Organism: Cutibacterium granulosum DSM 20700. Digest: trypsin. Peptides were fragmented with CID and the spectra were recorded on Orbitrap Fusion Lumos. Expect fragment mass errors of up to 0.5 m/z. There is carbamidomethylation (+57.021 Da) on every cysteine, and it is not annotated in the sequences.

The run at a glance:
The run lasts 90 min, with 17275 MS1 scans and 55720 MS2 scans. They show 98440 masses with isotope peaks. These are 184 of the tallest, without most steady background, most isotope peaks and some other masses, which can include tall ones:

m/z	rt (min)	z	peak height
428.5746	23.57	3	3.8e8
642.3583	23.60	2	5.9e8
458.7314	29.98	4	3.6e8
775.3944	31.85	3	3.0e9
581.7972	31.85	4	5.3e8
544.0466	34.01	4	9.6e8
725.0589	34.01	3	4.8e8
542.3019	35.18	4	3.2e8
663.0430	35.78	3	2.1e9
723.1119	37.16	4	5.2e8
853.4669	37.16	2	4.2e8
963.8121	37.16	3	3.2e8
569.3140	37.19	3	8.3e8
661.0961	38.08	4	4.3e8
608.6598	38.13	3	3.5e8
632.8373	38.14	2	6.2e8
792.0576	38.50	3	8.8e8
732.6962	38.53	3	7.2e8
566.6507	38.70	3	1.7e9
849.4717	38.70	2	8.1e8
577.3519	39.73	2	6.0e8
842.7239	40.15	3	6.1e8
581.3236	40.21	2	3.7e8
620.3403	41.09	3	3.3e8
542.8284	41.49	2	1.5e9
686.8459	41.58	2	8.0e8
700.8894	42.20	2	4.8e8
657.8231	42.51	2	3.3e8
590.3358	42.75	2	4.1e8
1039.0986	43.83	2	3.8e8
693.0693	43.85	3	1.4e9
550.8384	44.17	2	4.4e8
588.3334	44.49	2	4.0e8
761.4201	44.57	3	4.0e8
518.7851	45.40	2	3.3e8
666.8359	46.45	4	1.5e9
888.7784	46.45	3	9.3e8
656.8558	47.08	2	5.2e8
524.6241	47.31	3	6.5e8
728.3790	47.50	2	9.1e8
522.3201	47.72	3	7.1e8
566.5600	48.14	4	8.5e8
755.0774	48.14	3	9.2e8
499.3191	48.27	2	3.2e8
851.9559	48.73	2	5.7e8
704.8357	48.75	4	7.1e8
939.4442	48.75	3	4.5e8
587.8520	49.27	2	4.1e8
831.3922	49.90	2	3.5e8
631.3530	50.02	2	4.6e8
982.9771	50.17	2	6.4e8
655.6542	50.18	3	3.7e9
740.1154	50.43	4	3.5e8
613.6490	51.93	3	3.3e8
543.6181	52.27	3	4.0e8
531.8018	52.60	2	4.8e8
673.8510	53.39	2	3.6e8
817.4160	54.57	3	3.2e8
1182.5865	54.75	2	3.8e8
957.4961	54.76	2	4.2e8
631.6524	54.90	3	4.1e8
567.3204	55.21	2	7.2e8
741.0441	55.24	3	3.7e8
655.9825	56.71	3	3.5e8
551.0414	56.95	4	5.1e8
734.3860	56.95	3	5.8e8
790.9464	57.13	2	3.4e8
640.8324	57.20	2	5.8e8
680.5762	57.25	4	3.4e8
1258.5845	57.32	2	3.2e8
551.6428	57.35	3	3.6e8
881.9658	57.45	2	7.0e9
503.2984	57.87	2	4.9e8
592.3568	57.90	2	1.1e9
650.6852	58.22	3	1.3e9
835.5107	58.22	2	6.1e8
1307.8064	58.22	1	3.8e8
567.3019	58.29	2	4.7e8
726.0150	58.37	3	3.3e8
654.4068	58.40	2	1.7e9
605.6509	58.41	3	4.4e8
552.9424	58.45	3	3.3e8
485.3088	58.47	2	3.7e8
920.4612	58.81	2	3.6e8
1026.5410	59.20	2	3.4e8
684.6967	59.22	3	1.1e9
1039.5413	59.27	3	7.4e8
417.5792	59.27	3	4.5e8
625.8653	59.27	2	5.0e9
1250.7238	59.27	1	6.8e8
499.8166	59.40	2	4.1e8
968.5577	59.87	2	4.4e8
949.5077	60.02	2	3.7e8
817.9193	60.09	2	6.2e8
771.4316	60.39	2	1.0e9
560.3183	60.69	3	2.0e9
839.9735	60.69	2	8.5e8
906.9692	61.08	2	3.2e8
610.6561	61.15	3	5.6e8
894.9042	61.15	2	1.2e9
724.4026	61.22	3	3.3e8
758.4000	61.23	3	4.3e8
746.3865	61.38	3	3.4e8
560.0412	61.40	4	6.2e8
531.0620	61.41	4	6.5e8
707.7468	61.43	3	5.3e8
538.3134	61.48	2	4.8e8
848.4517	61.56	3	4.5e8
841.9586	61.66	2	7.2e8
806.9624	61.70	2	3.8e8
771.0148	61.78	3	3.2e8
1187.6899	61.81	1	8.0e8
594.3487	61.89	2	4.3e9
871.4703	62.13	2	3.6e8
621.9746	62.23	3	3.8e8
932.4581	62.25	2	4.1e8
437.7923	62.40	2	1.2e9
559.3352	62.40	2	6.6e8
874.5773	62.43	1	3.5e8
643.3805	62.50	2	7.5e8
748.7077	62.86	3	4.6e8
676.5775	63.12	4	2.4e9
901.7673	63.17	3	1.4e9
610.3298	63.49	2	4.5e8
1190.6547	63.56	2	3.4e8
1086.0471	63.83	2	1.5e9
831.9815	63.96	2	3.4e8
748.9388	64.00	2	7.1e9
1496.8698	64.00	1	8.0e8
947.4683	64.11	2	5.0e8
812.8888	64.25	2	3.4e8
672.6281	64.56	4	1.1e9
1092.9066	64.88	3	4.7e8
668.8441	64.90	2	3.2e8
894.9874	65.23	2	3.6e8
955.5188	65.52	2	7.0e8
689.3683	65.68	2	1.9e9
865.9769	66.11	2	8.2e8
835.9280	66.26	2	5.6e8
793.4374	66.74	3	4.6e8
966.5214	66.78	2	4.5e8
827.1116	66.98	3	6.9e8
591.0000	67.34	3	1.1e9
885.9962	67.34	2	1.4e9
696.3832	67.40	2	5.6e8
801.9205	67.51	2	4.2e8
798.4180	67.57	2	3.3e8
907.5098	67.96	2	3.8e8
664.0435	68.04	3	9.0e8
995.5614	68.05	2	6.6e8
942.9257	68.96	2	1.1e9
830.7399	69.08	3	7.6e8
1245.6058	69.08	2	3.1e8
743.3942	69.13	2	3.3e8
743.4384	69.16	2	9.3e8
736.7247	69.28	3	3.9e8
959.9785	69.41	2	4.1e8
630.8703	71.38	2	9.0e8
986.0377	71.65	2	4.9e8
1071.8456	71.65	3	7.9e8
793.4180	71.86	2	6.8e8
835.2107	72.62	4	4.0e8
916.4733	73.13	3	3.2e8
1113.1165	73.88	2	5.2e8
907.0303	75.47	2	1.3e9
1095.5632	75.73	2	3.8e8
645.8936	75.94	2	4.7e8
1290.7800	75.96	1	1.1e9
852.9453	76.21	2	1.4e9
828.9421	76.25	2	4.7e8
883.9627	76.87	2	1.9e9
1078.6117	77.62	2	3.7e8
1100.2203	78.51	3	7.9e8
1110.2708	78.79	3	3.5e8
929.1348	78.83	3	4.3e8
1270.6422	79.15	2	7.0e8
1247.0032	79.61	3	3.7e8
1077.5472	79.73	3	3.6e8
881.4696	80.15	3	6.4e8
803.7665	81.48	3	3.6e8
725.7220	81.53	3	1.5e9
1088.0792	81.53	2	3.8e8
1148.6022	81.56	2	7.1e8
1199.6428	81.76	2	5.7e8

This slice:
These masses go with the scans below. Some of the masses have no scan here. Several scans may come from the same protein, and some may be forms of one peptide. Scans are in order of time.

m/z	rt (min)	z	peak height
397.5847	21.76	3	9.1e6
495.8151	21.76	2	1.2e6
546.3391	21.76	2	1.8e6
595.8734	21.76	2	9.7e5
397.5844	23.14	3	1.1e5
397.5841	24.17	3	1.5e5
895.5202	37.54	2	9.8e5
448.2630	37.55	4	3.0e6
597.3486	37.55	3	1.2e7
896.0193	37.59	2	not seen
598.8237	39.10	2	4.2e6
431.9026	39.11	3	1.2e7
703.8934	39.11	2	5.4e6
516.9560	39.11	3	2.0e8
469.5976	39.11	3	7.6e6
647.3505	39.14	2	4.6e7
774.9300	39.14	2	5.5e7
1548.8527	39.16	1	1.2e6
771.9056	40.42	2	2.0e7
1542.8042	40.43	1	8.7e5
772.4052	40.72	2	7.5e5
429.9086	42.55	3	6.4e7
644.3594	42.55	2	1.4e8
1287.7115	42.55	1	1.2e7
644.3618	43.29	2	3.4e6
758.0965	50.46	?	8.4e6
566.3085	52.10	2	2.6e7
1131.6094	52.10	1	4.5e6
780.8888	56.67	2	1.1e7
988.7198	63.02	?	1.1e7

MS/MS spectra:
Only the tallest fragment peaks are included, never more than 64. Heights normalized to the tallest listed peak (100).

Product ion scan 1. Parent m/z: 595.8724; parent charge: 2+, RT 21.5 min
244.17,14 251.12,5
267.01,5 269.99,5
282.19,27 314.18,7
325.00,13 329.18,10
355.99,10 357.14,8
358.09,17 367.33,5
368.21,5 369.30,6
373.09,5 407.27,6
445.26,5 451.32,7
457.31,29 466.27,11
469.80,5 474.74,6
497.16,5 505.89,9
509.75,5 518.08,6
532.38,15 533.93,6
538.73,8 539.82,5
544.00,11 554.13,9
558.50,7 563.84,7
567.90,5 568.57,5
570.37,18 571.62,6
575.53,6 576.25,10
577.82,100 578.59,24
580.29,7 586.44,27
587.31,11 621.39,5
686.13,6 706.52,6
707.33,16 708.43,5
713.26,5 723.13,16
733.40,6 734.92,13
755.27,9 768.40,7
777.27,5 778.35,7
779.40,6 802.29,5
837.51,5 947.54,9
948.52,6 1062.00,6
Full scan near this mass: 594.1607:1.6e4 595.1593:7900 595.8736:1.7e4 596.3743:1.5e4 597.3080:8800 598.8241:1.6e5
Proposed peptides:
1. VTVLAHLGRPK (prob. 99%)
Protein: Phosphoglycerate kinase (pgk, A0A9X5LUR8)
Assigned peaks: y2 (244.17); y4 (457.31); y5 (570.37); y6 (707.33); b6 (621.39); b9 (947.54); b3-H2O (282.19); b5-H2O (466.27); y6 13C (708.43); b9 13C (948.52)

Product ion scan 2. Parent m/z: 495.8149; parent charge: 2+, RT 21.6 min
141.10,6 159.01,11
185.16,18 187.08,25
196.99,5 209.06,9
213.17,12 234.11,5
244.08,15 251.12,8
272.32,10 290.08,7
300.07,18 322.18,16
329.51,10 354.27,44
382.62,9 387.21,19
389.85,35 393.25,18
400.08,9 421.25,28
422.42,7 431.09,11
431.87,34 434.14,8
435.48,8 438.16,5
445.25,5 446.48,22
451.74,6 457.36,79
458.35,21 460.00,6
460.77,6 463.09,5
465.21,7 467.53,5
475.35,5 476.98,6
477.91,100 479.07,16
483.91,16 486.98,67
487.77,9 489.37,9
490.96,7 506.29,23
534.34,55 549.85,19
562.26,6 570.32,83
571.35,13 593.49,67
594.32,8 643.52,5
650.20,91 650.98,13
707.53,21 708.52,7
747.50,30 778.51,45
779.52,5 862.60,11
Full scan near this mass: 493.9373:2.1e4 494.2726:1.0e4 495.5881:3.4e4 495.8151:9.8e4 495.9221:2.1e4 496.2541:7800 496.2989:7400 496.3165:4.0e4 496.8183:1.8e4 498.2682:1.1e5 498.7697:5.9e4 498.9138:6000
Compared with scan 1, the neutral mass is about 200.11 Da lighter. The two peak together, so the shorter may have broken off the longer in the ion source. Recurring here: that scan's y2, y4, y5 and y6. Moved by the same mass: scan 1's b6 to 421.25 (b4 here), b9 to 747.50 (b7 here).
Proposed peptides:
1. VLAHLGRPK (prob. 99%)
Protein: Phosphoglycerate kinase (pgk, A0A9X5LUR8)
Assigned peaks: y2 (244.08); y4 (457.36); y5 (570.32); y6 (707.53); y6++ (354.27); y7 (778.51); y7++ (389.85); y8++ (446.48); b2 (213.17); b4 (421.25); b5 (534.34); b7 (747.50); a2 (185.16); a4 (393.25); p-H2O++ (486.98); b4 13C (422.42); y4 13C (458.35); y5 13C (571.35); y6 13C (708.52); y7 13C (779.52)

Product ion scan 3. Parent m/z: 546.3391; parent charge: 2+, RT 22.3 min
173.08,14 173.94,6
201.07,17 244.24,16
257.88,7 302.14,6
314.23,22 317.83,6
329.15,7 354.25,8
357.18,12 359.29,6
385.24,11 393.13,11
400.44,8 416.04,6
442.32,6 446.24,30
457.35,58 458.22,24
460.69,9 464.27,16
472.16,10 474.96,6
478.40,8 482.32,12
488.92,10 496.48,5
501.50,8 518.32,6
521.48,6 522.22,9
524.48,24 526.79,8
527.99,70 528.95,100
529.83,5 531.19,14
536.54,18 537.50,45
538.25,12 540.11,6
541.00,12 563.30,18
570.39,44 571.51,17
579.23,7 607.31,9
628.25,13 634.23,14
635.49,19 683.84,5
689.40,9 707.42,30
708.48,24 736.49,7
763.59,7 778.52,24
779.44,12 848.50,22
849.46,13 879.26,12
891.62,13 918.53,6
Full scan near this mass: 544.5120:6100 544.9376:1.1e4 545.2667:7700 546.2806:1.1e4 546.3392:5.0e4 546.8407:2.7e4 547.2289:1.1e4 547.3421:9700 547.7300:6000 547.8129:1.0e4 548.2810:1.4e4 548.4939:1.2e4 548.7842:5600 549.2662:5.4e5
Relative to scan 1, the neutral mass is about 99.07 Da lighter. The two peak together, so the shorter may have broken off the longer in the ion source. Shared peaks include that scan's y2, y4, y5 and y6. Moved by the same mass: that scan's b6 to 522.22 (b5 here), b9 to 848.50 (b8 here).
Proposed peptides:
1. TVLAHLGRPK (prob. 99%)
Protein: Phosphoglycerate kinase (pgk, A0A9X5LUR8)
Assigned peaks: y2 (244.24); y4 (457.35); y5 (570.39); y6 (707.42); y6++ (354.25); y7 (778.52); y8 (891.62); b2 (201.07); b3 (314.23); b4 (385.24); b5 (522.22); b6 (635.49); b8 (848.50); a2 (173.08); a4 (357.18); p-H2O++ (537.50); y4 13C (458.22); y5 13C (571.51); y7 13C (779.44); b8 13C (849.46)

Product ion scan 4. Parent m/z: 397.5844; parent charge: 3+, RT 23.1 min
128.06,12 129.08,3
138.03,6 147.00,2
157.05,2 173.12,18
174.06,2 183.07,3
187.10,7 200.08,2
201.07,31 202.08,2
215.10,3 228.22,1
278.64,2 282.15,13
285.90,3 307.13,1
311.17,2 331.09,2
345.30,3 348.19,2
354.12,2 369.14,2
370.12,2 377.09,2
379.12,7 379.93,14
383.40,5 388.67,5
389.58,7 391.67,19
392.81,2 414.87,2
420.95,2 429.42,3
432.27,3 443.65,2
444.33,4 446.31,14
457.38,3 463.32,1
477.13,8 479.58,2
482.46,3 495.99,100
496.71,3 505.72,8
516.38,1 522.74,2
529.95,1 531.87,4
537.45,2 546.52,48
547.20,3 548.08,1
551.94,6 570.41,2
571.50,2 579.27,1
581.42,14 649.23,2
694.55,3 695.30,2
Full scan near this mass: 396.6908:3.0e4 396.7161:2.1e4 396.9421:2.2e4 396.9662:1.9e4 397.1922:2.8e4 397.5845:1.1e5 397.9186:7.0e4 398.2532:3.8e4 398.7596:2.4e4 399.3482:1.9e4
Proposed peptides:
1. VTVLAHLGRPK (prob. 99%)
Protein: Phosphoglycerate kinase (pgk, A0A9X5LUR8)
Assigned peaks: y4 (457.38); y5++ (285.90); y8++ (446.31); y9++ (495.99); y10++ (546.52); b2 (201.07); b2-H2O (183.07); b3-H2O (282.15); a2 (173.12); p-H2O+++ (391.67)

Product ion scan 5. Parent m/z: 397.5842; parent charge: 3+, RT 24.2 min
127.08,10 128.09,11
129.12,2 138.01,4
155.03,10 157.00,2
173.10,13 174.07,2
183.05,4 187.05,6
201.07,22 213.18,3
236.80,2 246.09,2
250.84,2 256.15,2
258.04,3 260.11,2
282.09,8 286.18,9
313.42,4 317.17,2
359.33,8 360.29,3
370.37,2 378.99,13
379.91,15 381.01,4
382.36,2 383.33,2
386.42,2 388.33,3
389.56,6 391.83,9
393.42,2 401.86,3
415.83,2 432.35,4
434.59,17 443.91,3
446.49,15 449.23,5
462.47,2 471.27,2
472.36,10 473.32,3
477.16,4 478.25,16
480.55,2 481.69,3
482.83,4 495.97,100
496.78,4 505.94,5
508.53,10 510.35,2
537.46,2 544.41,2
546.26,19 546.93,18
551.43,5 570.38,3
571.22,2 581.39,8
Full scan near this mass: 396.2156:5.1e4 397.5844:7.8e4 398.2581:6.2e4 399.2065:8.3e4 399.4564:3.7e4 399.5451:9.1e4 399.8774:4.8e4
The same precursor as scan 4. Shared peaks include scan 4's b2, y5++, y8++, y9++ and y10++.
Proposed peptides:
1. VTVLAHLGRPK (prob. 98%)
Protein: Phosphoglycerate kinase (pgk, A0A9X5LUR8)
Assigned peaks: y5 (570.38); y5++ (286.18); y8++ (446.49); y9++ (495.97); y10++ (546.26); b2 (201.07); a2 (173.10); p-H2O+++ (391.83)

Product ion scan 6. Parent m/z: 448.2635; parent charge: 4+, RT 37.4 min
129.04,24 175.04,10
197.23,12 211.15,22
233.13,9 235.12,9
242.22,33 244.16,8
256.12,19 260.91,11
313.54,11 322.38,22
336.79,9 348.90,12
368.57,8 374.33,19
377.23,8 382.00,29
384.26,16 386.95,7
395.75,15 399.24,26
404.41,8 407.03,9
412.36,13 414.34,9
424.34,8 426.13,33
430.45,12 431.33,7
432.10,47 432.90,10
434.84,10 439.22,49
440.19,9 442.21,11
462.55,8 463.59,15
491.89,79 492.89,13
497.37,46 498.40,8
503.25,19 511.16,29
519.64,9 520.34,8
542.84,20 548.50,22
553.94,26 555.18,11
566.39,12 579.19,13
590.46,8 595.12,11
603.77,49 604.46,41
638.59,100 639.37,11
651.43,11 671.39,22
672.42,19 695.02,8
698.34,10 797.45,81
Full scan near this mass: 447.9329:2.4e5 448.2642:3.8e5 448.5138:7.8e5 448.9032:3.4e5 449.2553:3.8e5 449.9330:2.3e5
Proposed peptides:
1. IKAALPTLTQLHEAGAR (prob. 99%)
Protein: Phosphoglycerate kinase (pgk, A0A9X5LUR8)
Assigned peaks: y1 (175.04); y4 (374.33); y5 (503.25); y7++ (377.23); y9++ (491.89); y10++ (548.50); y12+++ (432.10); b2 (242.22); b4 (384.26); b5 (497.37); y13-H2O++ (695.02); a6 (566.39); b5 13C (498.40)

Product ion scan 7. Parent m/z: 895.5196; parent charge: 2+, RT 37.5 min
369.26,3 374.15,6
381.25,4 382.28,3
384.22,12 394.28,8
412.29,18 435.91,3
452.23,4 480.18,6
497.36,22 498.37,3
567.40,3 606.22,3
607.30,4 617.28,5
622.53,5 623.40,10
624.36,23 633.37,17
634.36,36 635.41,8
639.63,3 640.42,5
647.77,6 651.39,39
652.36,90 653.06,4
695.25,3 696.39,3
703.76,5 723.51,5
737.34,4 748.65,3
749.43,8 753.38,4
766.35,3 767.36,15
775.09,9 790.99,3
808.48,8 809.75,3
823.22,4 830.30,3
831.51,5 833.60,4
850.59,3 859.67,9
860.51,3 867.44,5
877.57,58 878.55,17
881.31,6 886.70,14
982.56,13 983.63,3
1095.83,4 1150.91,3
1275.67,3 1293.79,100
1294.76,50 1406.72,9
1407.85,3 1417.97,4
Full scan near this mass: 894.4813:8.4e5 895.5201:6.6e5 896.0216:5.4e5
The same neutral mass as scan 6, at another charge and at about the same time. The peaks in common include that scan's b4, b5 and y4.
Proposed peptides:
1. IKAALPTLTQLHEAGAR (prob. 99%)
Protein: Phosphoglycerate kinase (pgk, A0A9X5LUR8)
Assigned peaks: y4 (374.15); y6 (640.42); y7 (753.38); y9 (982.56); y12 (1293.79); y13 (1406.72); y15++ (775.09); b4 (384.22); b5 (497.36); b8 (808.48); y12-H2O (1275.67); b5-NH3 (480.18); p-H2O++ (886.70); b5 13C (498.37); y9 13C (983.63); y12 13C (1294.76); y13 13C (1407.85)

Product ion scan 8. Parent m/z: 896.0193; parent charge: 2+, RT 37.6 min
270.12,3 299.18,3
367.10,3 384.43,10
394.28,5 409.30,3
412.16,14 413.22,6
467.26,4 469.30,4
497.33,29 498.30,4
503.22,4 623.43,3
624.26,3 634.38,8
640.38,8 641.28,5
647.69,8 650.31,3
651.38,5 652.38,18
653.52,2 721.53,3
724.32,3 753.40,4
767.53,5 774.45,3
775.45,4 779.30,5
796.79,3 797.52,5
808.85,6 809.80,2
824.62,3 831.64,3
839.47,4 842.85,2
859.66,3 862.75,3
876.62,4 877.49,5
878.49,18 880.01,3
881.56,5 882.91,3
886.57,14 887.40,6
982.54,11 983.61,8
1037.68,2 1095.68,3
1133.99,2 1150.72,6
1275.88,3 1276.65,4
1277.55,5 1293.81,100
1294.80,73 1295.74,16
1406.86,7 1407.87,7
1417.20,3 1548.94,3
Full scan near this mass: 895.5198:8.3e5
Proposed peptides:
1. IKAALPTLTQLHEAGAR via the M+1 peak (prob. 99%)
Protein: Phosphoglycerate kinase (pgk, A0A9X5LUR8)
Assigned peaks: y5 (503.22); y6 (640.38); y7 (753.40); y8 (881.56); y9 (982.54); y10 (1095.68); y12 (1293.81); y12++ (647.69); y13 (1406.86); y15 (1548.94); b4 (384.43); b5 (497.33); b10 (1037.68); b11 (1150.72); y6-NH3 (623.43); y12-NH3 (1276.65); p-H2O++ (886.57); b5 13C (498.30); y9 13C (983.61); y12 13C (1294.80); y13 13C (1407.87)

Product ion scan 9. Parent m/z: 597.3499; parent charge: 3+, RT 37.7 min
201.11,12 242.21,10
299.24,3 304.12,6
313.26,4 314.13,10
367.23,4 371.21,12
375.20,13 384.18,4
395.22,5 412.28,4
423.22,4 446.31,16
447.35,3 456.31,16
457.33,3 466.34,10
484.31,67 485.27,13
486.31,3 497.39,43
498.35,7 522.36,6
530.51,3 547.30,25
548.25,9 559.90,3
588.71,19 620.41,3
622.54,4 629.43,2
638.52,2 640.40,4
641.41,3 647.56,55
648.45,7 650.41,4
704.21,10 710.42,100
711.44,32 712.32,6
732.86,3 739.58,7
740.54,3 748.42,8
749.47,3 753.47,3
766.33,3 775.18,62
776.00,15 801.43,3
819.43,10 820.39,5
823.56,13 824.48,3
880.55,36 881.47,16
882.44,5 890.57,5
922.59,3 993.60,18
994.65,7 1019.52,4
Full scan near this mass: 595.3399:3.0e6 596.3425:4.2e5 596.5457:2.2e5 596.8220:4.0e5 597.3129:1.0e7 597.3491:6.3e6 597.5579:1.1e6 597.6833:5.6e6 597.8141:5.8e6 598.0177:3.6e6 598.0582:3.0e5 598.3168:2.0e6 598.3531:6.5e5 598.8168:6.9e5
Same neutral mass as scan 6, at another charge and at about the same time. The peaks in common include scan 6's b2, b4 and b5.
Proposed peptides:
1. IKAALPTLTQLHEAGAR (prob. 99%)
Protein: Phosphoglycerate kinase (pgk, A0A9X5LUR8)
Assigned peaks: y6 (640.40); y7 (753.47); y12++ (647.56); y13++ (704.21); y14++ (739.58); y15++ (775.18); b2 (242.21); b3 (313.26); b4 (384.18); b5 (497.39); b4-NH3 (367.23); b9-H2O++ (446.31); b5 13C (498.35)

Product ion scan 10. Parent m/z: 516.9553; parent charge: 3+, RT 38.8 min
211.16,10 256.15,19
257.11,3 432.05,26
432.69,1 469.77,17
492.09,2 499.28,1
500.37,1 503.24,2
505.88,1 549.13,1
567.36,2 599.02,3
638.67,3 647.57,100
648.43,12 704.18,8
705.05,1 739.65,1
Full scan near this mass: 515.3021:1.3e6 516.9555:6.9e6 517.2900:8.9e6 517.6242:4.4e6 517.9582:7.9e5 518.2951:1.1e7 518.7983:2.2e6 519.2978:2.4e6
Compared with scan 6, this peptide measures about 241.18 Da lighter. Recurring here: that scan's y5, y9++ and y12+++. Moved by the same mass: scan 6's b5 to 256.15 (b3 here).
Proposed peptides:
1. AALPTLTQLHEAGAR (prob. 90%)
Protein: Phosphoglycerate kinase (pgk, A0A9X5LUR8)
Assigned peaks: y5 (503.24); y9++ (492.09); y11++ (599.02); y12++ (647.57); y12+++ (432.05); y13++ (704.18); y13+++ (469.77); b3 (256.15); b6 (567.36)

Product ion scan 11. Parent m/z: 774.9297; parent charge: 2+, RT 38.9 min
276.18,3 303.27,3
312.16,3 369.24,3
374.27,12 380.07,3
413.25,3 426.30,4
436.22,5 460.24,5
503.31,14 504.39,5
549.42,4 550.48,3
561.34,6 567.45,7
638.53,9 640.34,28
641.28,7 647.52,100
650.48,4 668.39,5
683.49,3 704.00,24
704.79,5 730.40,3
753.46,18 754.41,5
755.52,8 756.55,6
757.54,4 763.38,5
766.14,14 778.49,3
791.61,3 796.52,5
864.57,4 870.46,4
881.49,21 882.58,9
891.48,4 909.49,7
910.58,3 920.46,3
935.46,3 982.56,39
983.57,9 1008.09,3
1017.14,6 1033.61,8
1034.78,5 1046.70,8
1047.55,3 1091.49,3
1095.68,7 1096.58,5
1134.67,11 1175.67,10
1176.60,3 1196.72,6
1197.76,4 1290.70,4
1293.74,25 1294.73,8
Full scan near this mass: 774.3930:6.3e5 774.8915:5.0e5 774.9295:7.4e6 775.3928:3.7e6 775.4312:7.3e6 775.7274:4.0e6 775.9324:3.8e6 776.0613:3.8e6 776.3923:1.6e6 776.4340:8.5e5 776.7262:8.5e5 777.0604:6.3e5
The same neutral mass as scan 10, at another charge and at about the same time. Recurring here: scan 10's b6, y5, y12++ and y13++.
Proposed peptides:
1. AALPTLTQLHEAGAR (prob. 99%)
Protein: Phosphoglycerate kinase (pgk, A0A9X5LUR8)
Assigned peaks: y3 (303.27); y4 (374.27); y5 (503.31); y6 (640.34); y7 (753.46); y8 (881.49); y9 (982.56); y10 (1095.68); y11 (1196.72); y12 (1293.74); y12++ (647.52); y13++ (704.00); b6 (567.45); b7 (668.39); b8 (796.52); b9 (909.49); b10 (1046.70); b11 (1175.67); y8-NH3 (864.57); y12-H2O++ (638.53); b5-H2O (436.22); b6-H2O (549.42); b7-H2O (650.48); b8-H2O (778.49); a5 (426.30); p-H2O++ (766.14); y5 13C (504.39); y6 13C (641.28); y7 13C (754.41); y8 13C (882.58); b9 13C (910.58); y9 13C (983.57); b10 13C (1047.55); y10 13C (1096.58); b11 13C (1176.60); y11 13C (1197.76); y12 13C (1294.73)

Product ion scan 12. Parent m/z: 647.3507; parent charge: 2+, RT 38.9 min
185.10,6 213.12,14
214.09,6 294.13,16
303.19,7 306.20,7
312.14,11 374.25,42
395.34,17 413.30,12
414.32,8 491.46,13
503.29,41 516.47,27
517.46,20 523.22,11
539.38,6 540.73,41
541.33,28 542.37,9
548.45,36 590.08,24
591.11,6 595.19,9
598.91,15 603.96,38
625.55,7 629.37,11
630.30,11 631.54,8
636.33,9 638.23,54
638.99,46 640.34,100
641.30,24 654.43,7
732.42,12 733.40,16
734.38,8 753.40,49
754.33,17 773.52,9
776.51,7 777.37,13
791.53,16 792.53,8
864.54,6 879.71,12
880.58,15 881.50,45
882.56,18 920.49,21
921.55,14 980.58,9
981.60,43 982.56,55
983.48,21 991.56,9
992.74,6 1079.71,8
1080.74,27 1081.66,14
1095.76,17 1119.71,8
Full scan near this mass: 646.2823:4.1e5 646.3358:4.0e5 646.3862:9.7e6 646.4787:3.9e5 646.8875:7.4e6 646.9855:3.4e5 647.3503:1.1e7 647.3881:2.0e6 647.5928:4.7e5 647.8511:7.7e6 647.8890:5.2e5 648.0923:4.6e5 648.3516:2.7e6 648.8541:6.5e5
Against scan 10, this peptide measures about 255.16 Da lighter. The two peak together, so the shorter may have broken off the longer in the ion source. The peaks in common include scan 10's y5 and y11++. Shifted by that mass: that scan's b6 to 312.14 (b3 here).
Proposed peptides:
1. PTLTQLHEAGAR (prob. 99%)
Protein: Phosphoglycerate kinase (pgk, A0A9X5LUR8)
Assigned peaks: y3 (303.19); y4 (374.25); y5 (503.29); y6 (640.34); y7 (753.40); y8 (881.50); y9 (982.56); y10 (1095.76); y10++ (548.45); y11++ (598.91); b3 (312.14); b4 (413.30); b5 (541.33); b6 (654.43); b7 (791.53); b8 (920.49); b9 (991.56); b11 (1119.71); y8-NH3 (864.54); y10-H2O++ (539.38); b3-H2O (294.13); b4-H2O (395.34); b5-H2O (523.22); b6-H2O (636.33); b7-H2O (773.52); p-H2O++ (638.23); b5 13C (542.37); y6 13C (641.30); y7 13C (754.33); b7 13C (792.53); y8 13C (882.56); b8 13C (921.55); y9 13C (983.48); b9 13C (992.74)

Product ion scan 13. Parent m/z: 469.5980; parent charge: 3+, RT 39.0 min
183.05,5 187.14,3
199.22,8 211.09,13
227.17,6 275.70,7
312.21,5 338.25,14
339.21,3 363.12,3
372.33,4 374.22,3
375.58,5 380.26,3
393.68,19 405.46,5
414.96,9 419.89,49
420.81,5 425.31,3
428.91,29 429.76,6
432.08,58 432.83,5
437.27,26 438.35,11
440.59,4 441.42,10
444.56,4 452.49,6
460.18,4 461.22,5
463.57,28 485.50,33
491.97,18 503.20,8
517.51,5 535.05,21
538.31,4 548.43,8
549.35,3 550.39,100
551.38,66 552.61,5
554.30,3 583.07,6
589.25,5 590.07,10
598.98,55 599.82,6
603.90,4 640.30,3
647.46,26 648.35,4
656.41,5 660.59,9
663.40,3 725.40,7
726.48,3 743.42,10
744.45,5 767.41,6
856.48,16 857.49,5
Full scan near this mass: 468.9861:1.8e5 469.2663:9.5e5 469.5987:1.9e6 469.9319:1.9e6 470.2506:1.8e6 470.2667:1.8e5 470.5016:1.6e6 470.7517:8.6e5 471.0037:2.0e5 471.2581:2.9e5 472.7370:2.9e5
Relative to scan 12, this peptide measures about 113.09 Da heavier. The two peak together, so the shorter may have broken off the longer in the ion source. The peaks in common include that scan's y4, y5, y6, y10++ and y11++. Shifted by that mass: that scan's b3 to 425.31 (b4 here), b6 to 767.41 (b7 here).
Proposed peptides:
1. LPTLTQLHEAGAR (prob. 99%)
Protein: Phosphoglycerate kinase (pgk, A0A9X5LUR8)
Assigned peaks: y4 (374.22); y5 (503.20); y6 (640.30); y8++ (441.42); y9++ (491.97); y10++ (548.43); y11++ (598.98); y12++ (647.46); y12+++ (432.08); b2 (211.09); b3 (312.21); b4 (425.31); b7 (767.41); p-H2O+++ (463.57)

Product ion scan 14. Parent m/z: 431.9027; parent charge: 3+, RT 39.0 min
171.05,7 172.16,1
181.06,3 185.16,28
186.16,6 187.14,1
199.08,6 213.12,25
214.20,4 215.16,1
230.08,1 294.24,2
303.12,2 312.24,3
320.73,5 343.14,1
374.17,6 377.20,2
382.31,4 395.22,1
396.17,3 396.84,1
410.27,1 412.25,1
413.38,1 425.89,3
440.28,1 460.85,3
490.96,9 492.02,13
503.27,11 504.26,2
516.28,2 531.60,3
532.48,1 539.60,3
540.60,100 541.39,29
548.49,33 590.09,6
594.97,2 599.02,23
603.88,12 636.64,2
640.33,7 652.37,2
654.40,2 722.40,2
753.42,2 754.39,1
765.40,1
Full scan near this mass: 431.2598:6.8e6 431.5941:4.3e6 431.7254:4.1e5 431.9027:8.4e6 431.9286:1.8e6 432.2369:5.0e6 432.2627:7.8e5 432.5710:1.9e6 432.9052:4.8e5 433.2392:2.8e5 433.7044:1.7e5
Same neutral mass as scan 12, in a different charge state and at about the same time. The peaks in common include scan 12's b6, y3, y4, y5, y6, y7, y10++ and y11++.
Proposed peptides:
1. PTLTQLHEAGAR (prob. 99%)
Protein: Phosphoglycerate kinase (pgk, A0A9X5LUR8)
Assigned peaks: y3 (303.12); y4 (374.17); y5 (503.27); y6 (640.33); y6++ (320.73); y7 (753.42); y9++ (492.02); y10++ (548.49); y11++ (599.02); b2 (199.08); b3 (312.24); b6 (654.40); b8++ (460.85); b2-H2O (181.06); b3-H2O (294.24); a2 (171.05); y5 13C (504.26); y7 13C (754.39)

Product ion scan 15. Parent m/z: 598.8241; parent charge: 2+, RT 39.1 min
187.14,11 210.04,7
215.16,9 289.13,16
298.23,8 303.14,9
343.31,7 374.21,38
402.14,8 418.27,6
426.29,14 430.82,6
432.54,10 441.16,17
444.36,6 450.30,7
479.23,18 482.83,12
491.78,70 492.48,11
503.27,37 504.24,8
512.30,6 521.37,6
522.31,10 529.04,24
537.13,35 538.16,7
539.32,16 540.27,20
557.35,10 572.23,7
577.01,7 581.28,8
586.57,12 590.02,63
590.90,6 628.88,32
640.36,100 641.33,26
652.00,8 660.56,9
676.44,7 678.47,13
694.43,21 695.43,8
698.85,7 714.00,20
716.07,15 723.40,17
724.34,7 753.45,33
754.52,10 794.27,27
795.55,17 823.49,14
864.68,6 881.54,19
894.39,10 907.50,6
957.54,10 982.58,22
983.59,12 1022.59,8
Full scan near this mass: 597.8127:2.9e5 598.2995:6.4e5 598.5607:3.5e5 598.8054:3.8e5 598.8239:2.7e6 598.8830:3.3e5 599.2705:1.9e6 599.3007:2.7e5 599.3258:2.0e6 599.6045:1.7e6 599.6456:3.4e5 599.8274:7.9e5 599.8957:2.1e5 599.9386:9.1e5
Against scan 14, the neutral mass is about 97.05 Da lighter. The two peak together, so the shorter may have broken off the longer in the ion source. Recurring here: scan 14's y3, y4, y5, y6, y7 and y9++. Shifted by that mass: scan 14's b3 to 215.16 (b2 here), b6 to 557.35 (b5 here).
Proposed peptides:
1. TLTQLHEAGAR (prob. 99%)
Protein: Phosphoglycerate kinase (pgk, A0A9X5LUR8)
Assigned peaks: y3 (303.14); y4 (374.21); y5 (503.27); y6 (640.36); y7 (753.45); y8 (881.54); y9 (982.58); y9++ (491.78); b2 (215.16); b4 (444.36); b5 (557.35); b6 (694.43); b7 (823.49); b8 (894.39); b10 (1022.59); b3-H2O (298.23); b4-H2O (426.29); b5-H2O (539.32); b5-NH3 (540.27); b6-H2O (676.44); a2 (187.14); p-H2O++ (590.02); y5 13C (504.24); y6 13C (641.33); b6 13C (695.43); y7 13C (754.52); y9 13C (983.59)

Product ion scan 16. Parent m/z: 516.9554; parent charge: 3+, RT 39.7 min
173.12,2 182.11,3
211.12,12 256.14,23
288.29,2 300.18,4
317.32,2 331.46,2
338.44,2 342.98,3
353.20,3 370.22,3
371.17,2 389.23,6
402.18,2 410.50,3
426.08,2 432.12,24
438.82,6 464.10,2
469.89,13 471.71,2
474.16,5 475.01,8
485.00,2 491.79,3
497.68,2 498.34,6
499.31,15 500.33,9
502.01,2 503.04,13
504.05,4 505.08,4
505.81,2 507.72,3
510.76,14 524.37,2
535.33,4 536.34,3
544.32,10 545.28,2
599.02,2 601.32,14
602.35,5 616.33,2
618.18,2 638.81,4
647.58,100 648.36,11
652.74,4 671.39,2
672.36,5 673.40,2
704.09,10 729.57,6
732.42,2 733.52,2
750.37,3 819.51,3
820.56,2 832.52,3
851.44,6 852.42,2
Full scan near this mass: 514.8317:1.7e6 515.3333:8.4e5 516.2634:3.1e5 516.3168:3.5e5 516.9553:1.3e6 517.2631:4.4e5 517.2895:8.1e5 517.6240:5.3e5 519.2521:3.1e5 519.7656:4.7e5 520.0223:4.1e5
The same precursor as scan 10. Recurring here: that scan's b3, y5, y9++, y12++, y13++ and y13+++.
Proposed peptides:
1. AALPTLTQLHEAGAR (prob. 90%)
Protein: Phosphoglycerate kinase (pgk, A0A9X5LUR8)
Assigned peaks: y5 (503.04); y9++ (491.79); y12++ (647.58); y13++ (704.09); y13+++ (469.89); b3 (256.14); b4 (353.20); y12+++ or y8-H2O++ (432.12); y5 13C (504.05)

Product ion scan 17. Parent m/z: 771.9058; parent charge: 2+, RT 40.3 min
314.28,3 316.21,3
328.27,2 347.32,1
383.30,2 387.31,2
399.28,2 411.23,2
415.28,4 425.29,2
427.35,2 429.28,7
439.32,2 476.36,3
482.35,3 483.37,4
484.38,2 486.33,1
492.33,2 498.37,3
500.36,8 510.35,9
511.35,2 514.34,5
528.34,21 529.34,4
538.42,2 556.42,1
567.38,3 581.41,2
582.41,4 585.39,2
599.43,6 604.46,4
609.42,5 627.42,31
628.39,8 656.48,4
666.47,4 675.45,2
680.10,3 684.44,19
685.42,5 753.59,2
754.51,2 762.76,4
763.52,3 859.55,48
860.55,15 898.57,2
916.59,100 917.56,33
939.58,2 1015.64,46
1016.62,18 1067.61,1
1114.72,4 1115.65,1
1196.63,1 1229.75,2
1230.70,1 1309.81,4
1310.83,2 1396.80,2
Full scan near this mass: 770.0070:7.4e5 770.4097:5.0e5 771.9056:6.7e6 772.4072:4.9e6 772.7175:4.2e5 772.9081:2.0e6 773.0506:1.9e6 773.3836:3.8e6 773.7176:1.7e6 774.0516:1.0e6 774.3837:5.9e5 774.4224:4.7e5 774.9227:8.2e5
Proposed peptides:
1. LAEDVVGPSAQELSK (prob. 99%)
Protein: Phosphoglycerate kinase (pgk, A0A9X5LUR8)
Assigned peaks: y3 (347.32); y4 (476.36); y5 (604.46); y6 (675.45); y8 (859.55); y9 (916.59); y10 (1015.64); y11 (1114.72); y12 (1229.75); y13++ (680.10); b3 (314.28); b4 (429.28); b5 (528.34); b6 (627.42); b7 (684.44); b10 (939.58); b11 (1067.61); b12 (1196.63); b13 (1309.81); b14 (1396.80); b4-H2O (411.23); b5-H2O (510.35); b6-H2O (609.42); b7-H2O (666.47); a5 (500.36); a6 (599.43); a7 (656.48); a8 (753.59); b5-H2O 13C (511.35); b5 13C (529.34); b6 13C (628.39); b7 13C (685.42); y8 13C (860.55); y9 13C (917.56); y10 13C (1016.62); y11 13C (1115.65); y12 13C (1230.70); b13 13C (1310.83)

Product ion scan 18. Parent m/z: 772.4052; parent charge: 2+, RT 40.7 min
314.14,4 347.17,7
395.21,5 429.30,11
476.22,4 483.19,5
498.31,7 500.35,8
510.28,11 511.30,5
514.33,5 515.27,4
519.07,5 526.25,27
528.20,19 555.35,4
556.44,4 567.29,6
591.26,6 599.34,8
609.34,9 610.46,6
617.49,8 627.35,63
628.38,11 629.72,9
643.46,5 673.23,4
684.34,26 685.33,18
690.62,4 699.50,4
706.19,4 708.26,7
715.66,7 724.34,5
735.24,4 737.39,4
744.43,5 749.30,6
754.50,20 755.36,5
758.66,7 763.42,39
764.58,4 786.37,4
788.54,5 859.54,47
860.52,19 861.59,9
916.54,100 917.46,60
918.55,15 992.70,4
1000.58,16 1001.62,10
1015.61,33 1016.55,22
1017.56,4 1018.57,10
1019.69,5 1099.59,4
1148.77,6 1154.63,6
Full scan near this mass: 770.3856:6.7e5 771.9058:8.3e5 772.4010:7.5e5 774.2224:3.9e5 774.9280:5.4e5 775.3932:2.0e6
Proposed peptides:
1. LAEDVVGPSAQELSK via the M+1 peak (prob. 98%)
Protein: Phosphoglycerate kinase (pgk, A0A9X5LUR8)
Assigned peaks: y3 (347.17); y4 (476.22); y8 (859.54); y9 (916.54); y10 (1015.61); b3 (314.14); b4 (429.30); b5 (528.20); b6 (627.35); b7 (684.34); y7-H2O (744.43); b5-H2O (510.28); b6-H2O (609.34); a5 (500.35); a6 (599.34); b6 13C (628.38); y8 13C (860.52); y9 13C (917.46); y10 13C (1016.55)

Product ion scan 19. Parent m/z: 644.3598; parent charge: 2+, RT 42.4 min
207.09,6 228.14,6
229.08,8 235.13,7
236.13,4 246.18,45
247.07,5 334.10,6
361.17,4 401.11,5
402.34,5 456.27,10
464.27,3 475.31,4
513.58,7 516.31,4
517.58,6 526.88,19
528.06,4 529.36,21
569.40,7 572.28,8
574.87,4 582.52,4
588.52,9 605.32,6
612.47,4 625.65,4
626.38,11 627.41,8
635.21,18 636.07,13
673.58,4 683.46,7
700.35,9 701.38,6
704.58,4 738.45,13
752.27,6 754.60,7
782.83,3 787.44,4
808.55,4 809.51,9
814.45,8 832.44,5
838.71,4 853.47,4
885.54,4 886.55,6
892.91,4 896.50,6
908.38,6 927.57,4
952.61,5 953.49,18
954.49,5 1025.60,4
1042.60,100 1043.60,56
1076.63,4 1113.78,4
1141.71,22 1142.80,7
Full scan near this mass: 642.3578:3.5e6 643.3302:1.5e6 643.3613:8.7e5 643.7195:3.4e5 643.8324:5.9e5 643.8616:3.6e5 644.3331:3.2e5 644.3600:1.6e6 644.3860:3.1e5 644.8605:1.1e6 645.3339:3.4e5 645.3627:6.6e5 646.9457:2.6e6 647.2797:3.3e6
Proposed peptides:
1. RLGELMNLDVK (prob. 99%)
Protein: Phosphoglycerate kinase (pgk, A0A9X5LUR8)
Assigned peaks: y2 (246.18); y3 (361.17); y5 (588.52); y7 (832.44); b4 (456.27); b5 (569.40); b6 (700.35); b8 (927.57); b9 (1042.60); b10 (1141.71); y2-H2O (228.14); b6-NH3 (683.46); b9-NH3 (1025.60); p-H2O++ (635.21); b9 13C (1043.60); b10 13C (1142.80)

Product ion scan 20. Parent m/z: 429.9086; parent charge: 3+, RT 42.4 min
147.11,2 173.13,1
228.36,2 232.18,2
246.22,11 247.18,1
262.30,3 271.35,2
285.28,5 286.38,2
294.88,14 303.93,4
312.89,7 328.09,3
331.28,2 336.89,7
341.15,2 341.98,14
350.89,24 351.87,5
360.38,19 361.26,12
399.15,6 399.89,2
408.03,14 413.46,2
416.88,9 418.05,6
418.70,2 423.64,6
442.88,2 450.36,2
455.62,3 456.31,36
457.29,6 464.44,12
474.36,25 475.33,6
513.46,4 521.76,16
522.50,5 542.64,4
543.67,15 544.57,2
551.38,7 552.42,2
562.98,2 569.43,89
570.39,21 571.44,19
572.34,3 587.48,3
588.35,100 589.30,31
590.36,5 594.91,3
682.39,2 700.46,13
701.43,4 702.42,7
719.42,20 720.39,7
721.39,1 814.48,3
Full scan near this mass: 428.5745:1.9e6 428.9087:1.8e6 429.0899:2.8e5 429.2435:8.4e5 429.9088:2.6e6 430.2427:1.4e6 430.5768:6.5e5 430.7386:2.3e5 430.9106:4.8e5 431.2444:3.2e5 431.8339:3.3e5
Same neutral mass as scan 19, at another charge and at about the same time. Shared peaks include that scan's b4, b5, b6, y2, y3 and y5.
Proposed peptides:
1. RLGELMNLDVK (prob. 99%)
Protein: Phosphoglycerate kinase (pgk, A0A9X5LUR8)
Assigned peaks: y1 (147.11); y2 (246.22); y3 (361.26); y4 (474.36); y5 (588.35); y5++ (294.88); y6 (719.42); y6++ (360.38); y7++ (416.88); b4 (456.31); b5 (569.43); b5++ (285.28); b6 (700.46); b6++ (350.89); b7 (814.48); b8++ (464.44); b9++ (521.76); y6-NH3 (702.42); b5-H2O (551.38); b6-H2O++ (341.98); b7++ or y7-H2O++ (408.03); y4 13C (475.33); b5-H2O 13C (552.42); b5 13C (570.39); y5 13C (589.30); y6 13C (720.39)

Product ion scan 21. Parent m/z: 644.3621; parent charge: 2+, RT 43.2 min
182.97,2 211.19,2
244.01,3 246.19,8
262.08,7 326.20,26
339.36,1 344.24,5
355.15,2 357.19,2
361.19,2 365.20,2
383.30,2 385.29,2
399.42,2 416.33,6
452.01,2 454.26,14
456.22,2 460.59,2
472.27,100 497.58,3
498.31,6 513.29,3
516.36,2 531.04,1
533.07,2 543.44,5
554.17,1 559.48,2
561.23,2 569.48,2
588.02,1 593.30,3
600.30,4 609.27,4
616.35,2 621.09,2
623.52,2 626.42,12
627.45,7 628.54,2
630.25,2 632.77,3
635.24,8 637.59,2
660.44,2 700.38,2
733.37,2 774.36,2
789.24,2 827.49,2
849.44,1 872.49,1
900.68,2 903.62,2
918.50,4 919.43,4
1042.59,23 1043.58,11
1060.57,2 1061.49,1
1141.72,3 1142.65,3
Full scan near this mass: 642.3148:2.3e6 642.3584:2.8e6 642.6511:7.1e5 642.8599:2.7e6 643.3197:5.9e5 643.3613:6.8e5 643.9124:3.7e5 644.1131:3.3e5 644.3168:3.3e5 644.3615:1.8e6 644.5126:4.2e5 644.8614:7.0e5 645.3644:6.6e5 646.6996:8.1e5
The same precursor as scan 19. The peaks in common include that scan's b9, b10, y2 and y3.
Proposed peptides:
1. RLGELMNLDVK (prob. 95%)
Protein: Phosphoglycerate kinase (pgk, A0A9X5LUR8)
Assigned peaks: y2 (246.19); y3 (361.19); b9 (1042.59); b10 (1141.72); y3-NH3 (344.24); y8-H2O++ (472.27); p-H2O++ (635.24); b9 13C (1043.58); b10 13C (1142.65)

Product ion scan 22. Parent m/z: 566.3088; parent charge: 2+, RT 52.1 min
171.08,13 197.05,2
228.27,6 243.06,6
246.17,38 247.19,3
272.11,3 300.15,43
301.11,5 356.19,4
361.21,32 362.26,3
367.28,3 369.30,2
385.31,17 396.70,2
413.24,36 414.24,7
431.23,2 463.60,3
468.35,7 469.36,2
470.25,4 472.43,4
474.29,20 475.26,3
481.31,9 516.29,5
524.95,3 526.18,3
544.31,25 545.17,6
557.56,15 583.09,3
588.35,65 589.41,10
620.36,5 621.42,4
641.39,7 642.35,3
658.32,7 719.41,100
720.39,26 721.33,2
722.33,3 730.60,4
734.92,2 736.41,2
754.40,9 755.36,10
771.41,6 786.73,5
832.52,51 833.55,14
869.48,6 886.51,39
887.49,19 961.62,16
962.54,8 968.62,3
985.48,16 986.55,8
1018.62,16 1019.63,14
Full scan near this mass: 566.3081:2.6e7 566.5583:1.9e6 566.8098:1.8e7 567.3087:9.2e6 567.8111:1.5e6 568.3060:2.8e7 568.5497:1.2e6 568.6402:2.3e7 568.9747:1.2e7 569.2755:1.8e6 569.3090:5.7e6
Against scan 20, the neutral mass is about 156.10 Da lighter. Shared peaks include that scan's y2, y3, y4, y5 and y6. Shifted by that mass: that scan's b4 to 300.15 (b3 here), b5 to 413.24 (b4 here), b6 to 544.31 (b5 here), b7 to 658.32 (b6 here).
Proposed peptides:
1. LGELMNLDVK (prob. 99%)
Protein: Phosphoglycerate kinase (pgk, A0A9X5LUR8)
Assigned peaks: y2 (246.17); y3 (361.21); y4 (474.29); y5 (588.35); y6 (719.41); y7 (832.52); y8 (961.62); y8++ (481.31); y9 (1018.62); b2 (171.08); b3 (300.15); b4 (413.24); b5 (544.31); b6 (658.32); b7 (771.41); b8 (886.51); b9 (985.48); y2-H2O (228.27); b6-NH3 (641.39); b7-NH3 (754.40); b8-NH3 (869.48); a3 (272.11); a4 (385.31); a5 (516.29); p-H2O++ (557.56); y3 13C (362.26); b4 13C (414.24); y4 13C (475.26); b5 13C (545.17); y5 13C (589.41); b6-NH3 13C (642.35); y6 13C (720.39); y7 13C (833.55); b8 13C (887.49); y8 13C (962.54); b9 13C (986.55)

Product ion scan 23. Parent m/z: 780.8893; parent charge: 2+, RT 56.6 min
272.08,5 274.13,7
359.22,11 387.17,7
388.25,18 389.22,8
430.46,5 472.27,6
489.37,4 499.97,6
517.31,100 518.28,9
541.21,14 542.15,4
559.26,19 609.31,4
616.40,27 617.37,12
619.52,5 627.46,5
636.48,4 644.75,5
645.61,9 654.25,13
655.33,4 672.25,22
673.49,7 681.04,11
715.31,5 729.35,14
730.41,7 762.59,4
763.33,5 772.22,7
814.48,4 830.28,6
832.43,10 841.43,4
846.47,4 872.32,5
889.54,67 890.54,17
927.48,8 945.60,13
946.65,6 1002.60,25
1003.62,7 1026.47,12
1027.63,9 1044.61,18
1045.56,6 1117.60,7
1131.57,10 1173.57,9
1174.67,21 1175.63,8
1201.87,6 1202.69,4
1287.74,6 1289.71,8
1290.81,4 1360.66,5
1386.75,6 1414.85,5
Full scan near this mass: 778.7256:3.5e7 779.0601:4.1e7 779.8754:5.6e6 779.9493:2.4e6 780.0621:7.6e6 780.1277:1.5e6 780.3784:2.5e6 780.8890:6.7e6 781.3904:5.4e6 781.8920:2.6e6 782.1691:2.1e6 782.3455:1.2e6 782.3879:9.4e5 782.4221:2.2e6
Proposed peptides:
1. SLADGDICLVENVR (prob. 99%)
Protein: Phosphoglycerate kinase (pgk, A0A9X5LUR8)
Assigned peaks: y2 (274.13); y3 (388.25); y4 (517.31); y5 (616.40); y6 (729.35); y7 (889.54); y8 (1002.60); y9 (1117.60); y10 (1174.67); y11 (1289.71); y11++ (645.61); y12 (1360.66); y12++ (681.04); b3 (272.08); b4 (387.17); b6 (559.26); b8 (832.43); b9 (945.60); b10 (1044.61); b11 (1173.57); b12 (1287.74); b13 (1386.75); b6-H2O (541.21); b8-H2O (814.48); b9-H2O (927.48); b10-H2O (1026.47); a4 (359.22); y4 13C (518.28); b6-H2O 13C (542.15); y5 13C (617.37); y6 13C (730.41); y7 13C (890.54); b9 13C (946.65); y8 13C (1003.62); b10-H2O 13C (1027.63); b10 13C (1045.56); y10 13C (1175.63); y11 13C (1290.81)

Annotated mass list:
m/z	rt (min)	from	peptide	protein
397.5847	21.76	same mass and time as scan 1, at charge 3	VTVLAHLGRPK	pgk
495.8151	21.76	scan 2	VLAHLGRPK	pgk
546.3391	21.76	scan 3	TVLAHLGRPK	pgk
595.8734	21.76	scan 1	VTVLAHLGRPK	pgk
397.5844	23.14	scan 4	VTVLAHLGRPK	pgk
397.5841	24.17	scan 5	VTVLAHLGRPK	pgk
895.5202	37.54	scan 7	IKAALPTLTQLHEAGAR	pgk
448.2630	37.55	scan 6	IKAALPTLTQLHEAGAR	pgk
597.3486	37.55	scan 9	IKAALPTLTQLHEAGAR	pgk
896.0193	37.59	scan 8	IKAALPTLTQLHEAGAR via the M+1 peak	pgk
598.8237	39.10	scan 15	TLTQLHEAGAR	pgk
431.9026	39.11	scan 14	PTLTQLHEAGAR	pgk
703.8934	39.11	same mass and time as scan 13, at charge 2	LPTLTQLHEAGAR	pgk
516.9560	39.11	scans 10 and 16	AALPTLTQLHEAGAR	pgk
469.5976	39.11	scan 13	LPTLTQLHEAGAR	pgk
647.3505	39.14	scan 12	PTLTQLHEAGAR	pgk
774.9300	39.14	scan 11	AALPTLTQLHEAGAR	pgk
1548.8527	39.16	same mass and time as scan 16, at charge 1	AALPTLTQLHEAGAR	pgk
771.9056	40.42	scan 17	LAEDVVGPSAQELSK	pgk
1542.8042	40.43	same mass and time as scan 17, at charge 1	LAEDVVGPSAQELSK	pgk
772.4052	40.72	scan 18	LAEDVVGPSAQELSK via the M+1 peak	pgk
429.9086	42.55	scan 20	RLGELMNLDVK	pgk
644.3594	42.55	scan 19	RLGELMNLDVK	pgk
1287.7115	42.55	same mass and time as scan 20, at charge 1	RLGELMNLDVK	pgk
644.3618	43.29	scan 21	RLGELMNLDVK	pgk
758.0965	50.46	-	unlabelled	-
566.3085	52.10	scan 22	LGELMNLDVK	pgk
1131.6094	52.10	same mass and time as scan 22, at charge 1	LGELMNLDVK	pgk
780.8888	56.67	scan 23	SLADGDICLVENVR	pgk
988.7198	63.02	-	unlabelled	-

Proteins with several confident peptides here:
- Scans 1, 2, 3, 4, 5, 6, 7, 8, 9, 10, 11, 12, 13, 14, 15, 16, 17, 18, 19, 20, 21, 22 and 23: 12 peptides of Phosphoglycerate kinase (pgk, A0A9X5LUR8). These scans cover residues 36-63 and 78-117 of its 402 residues.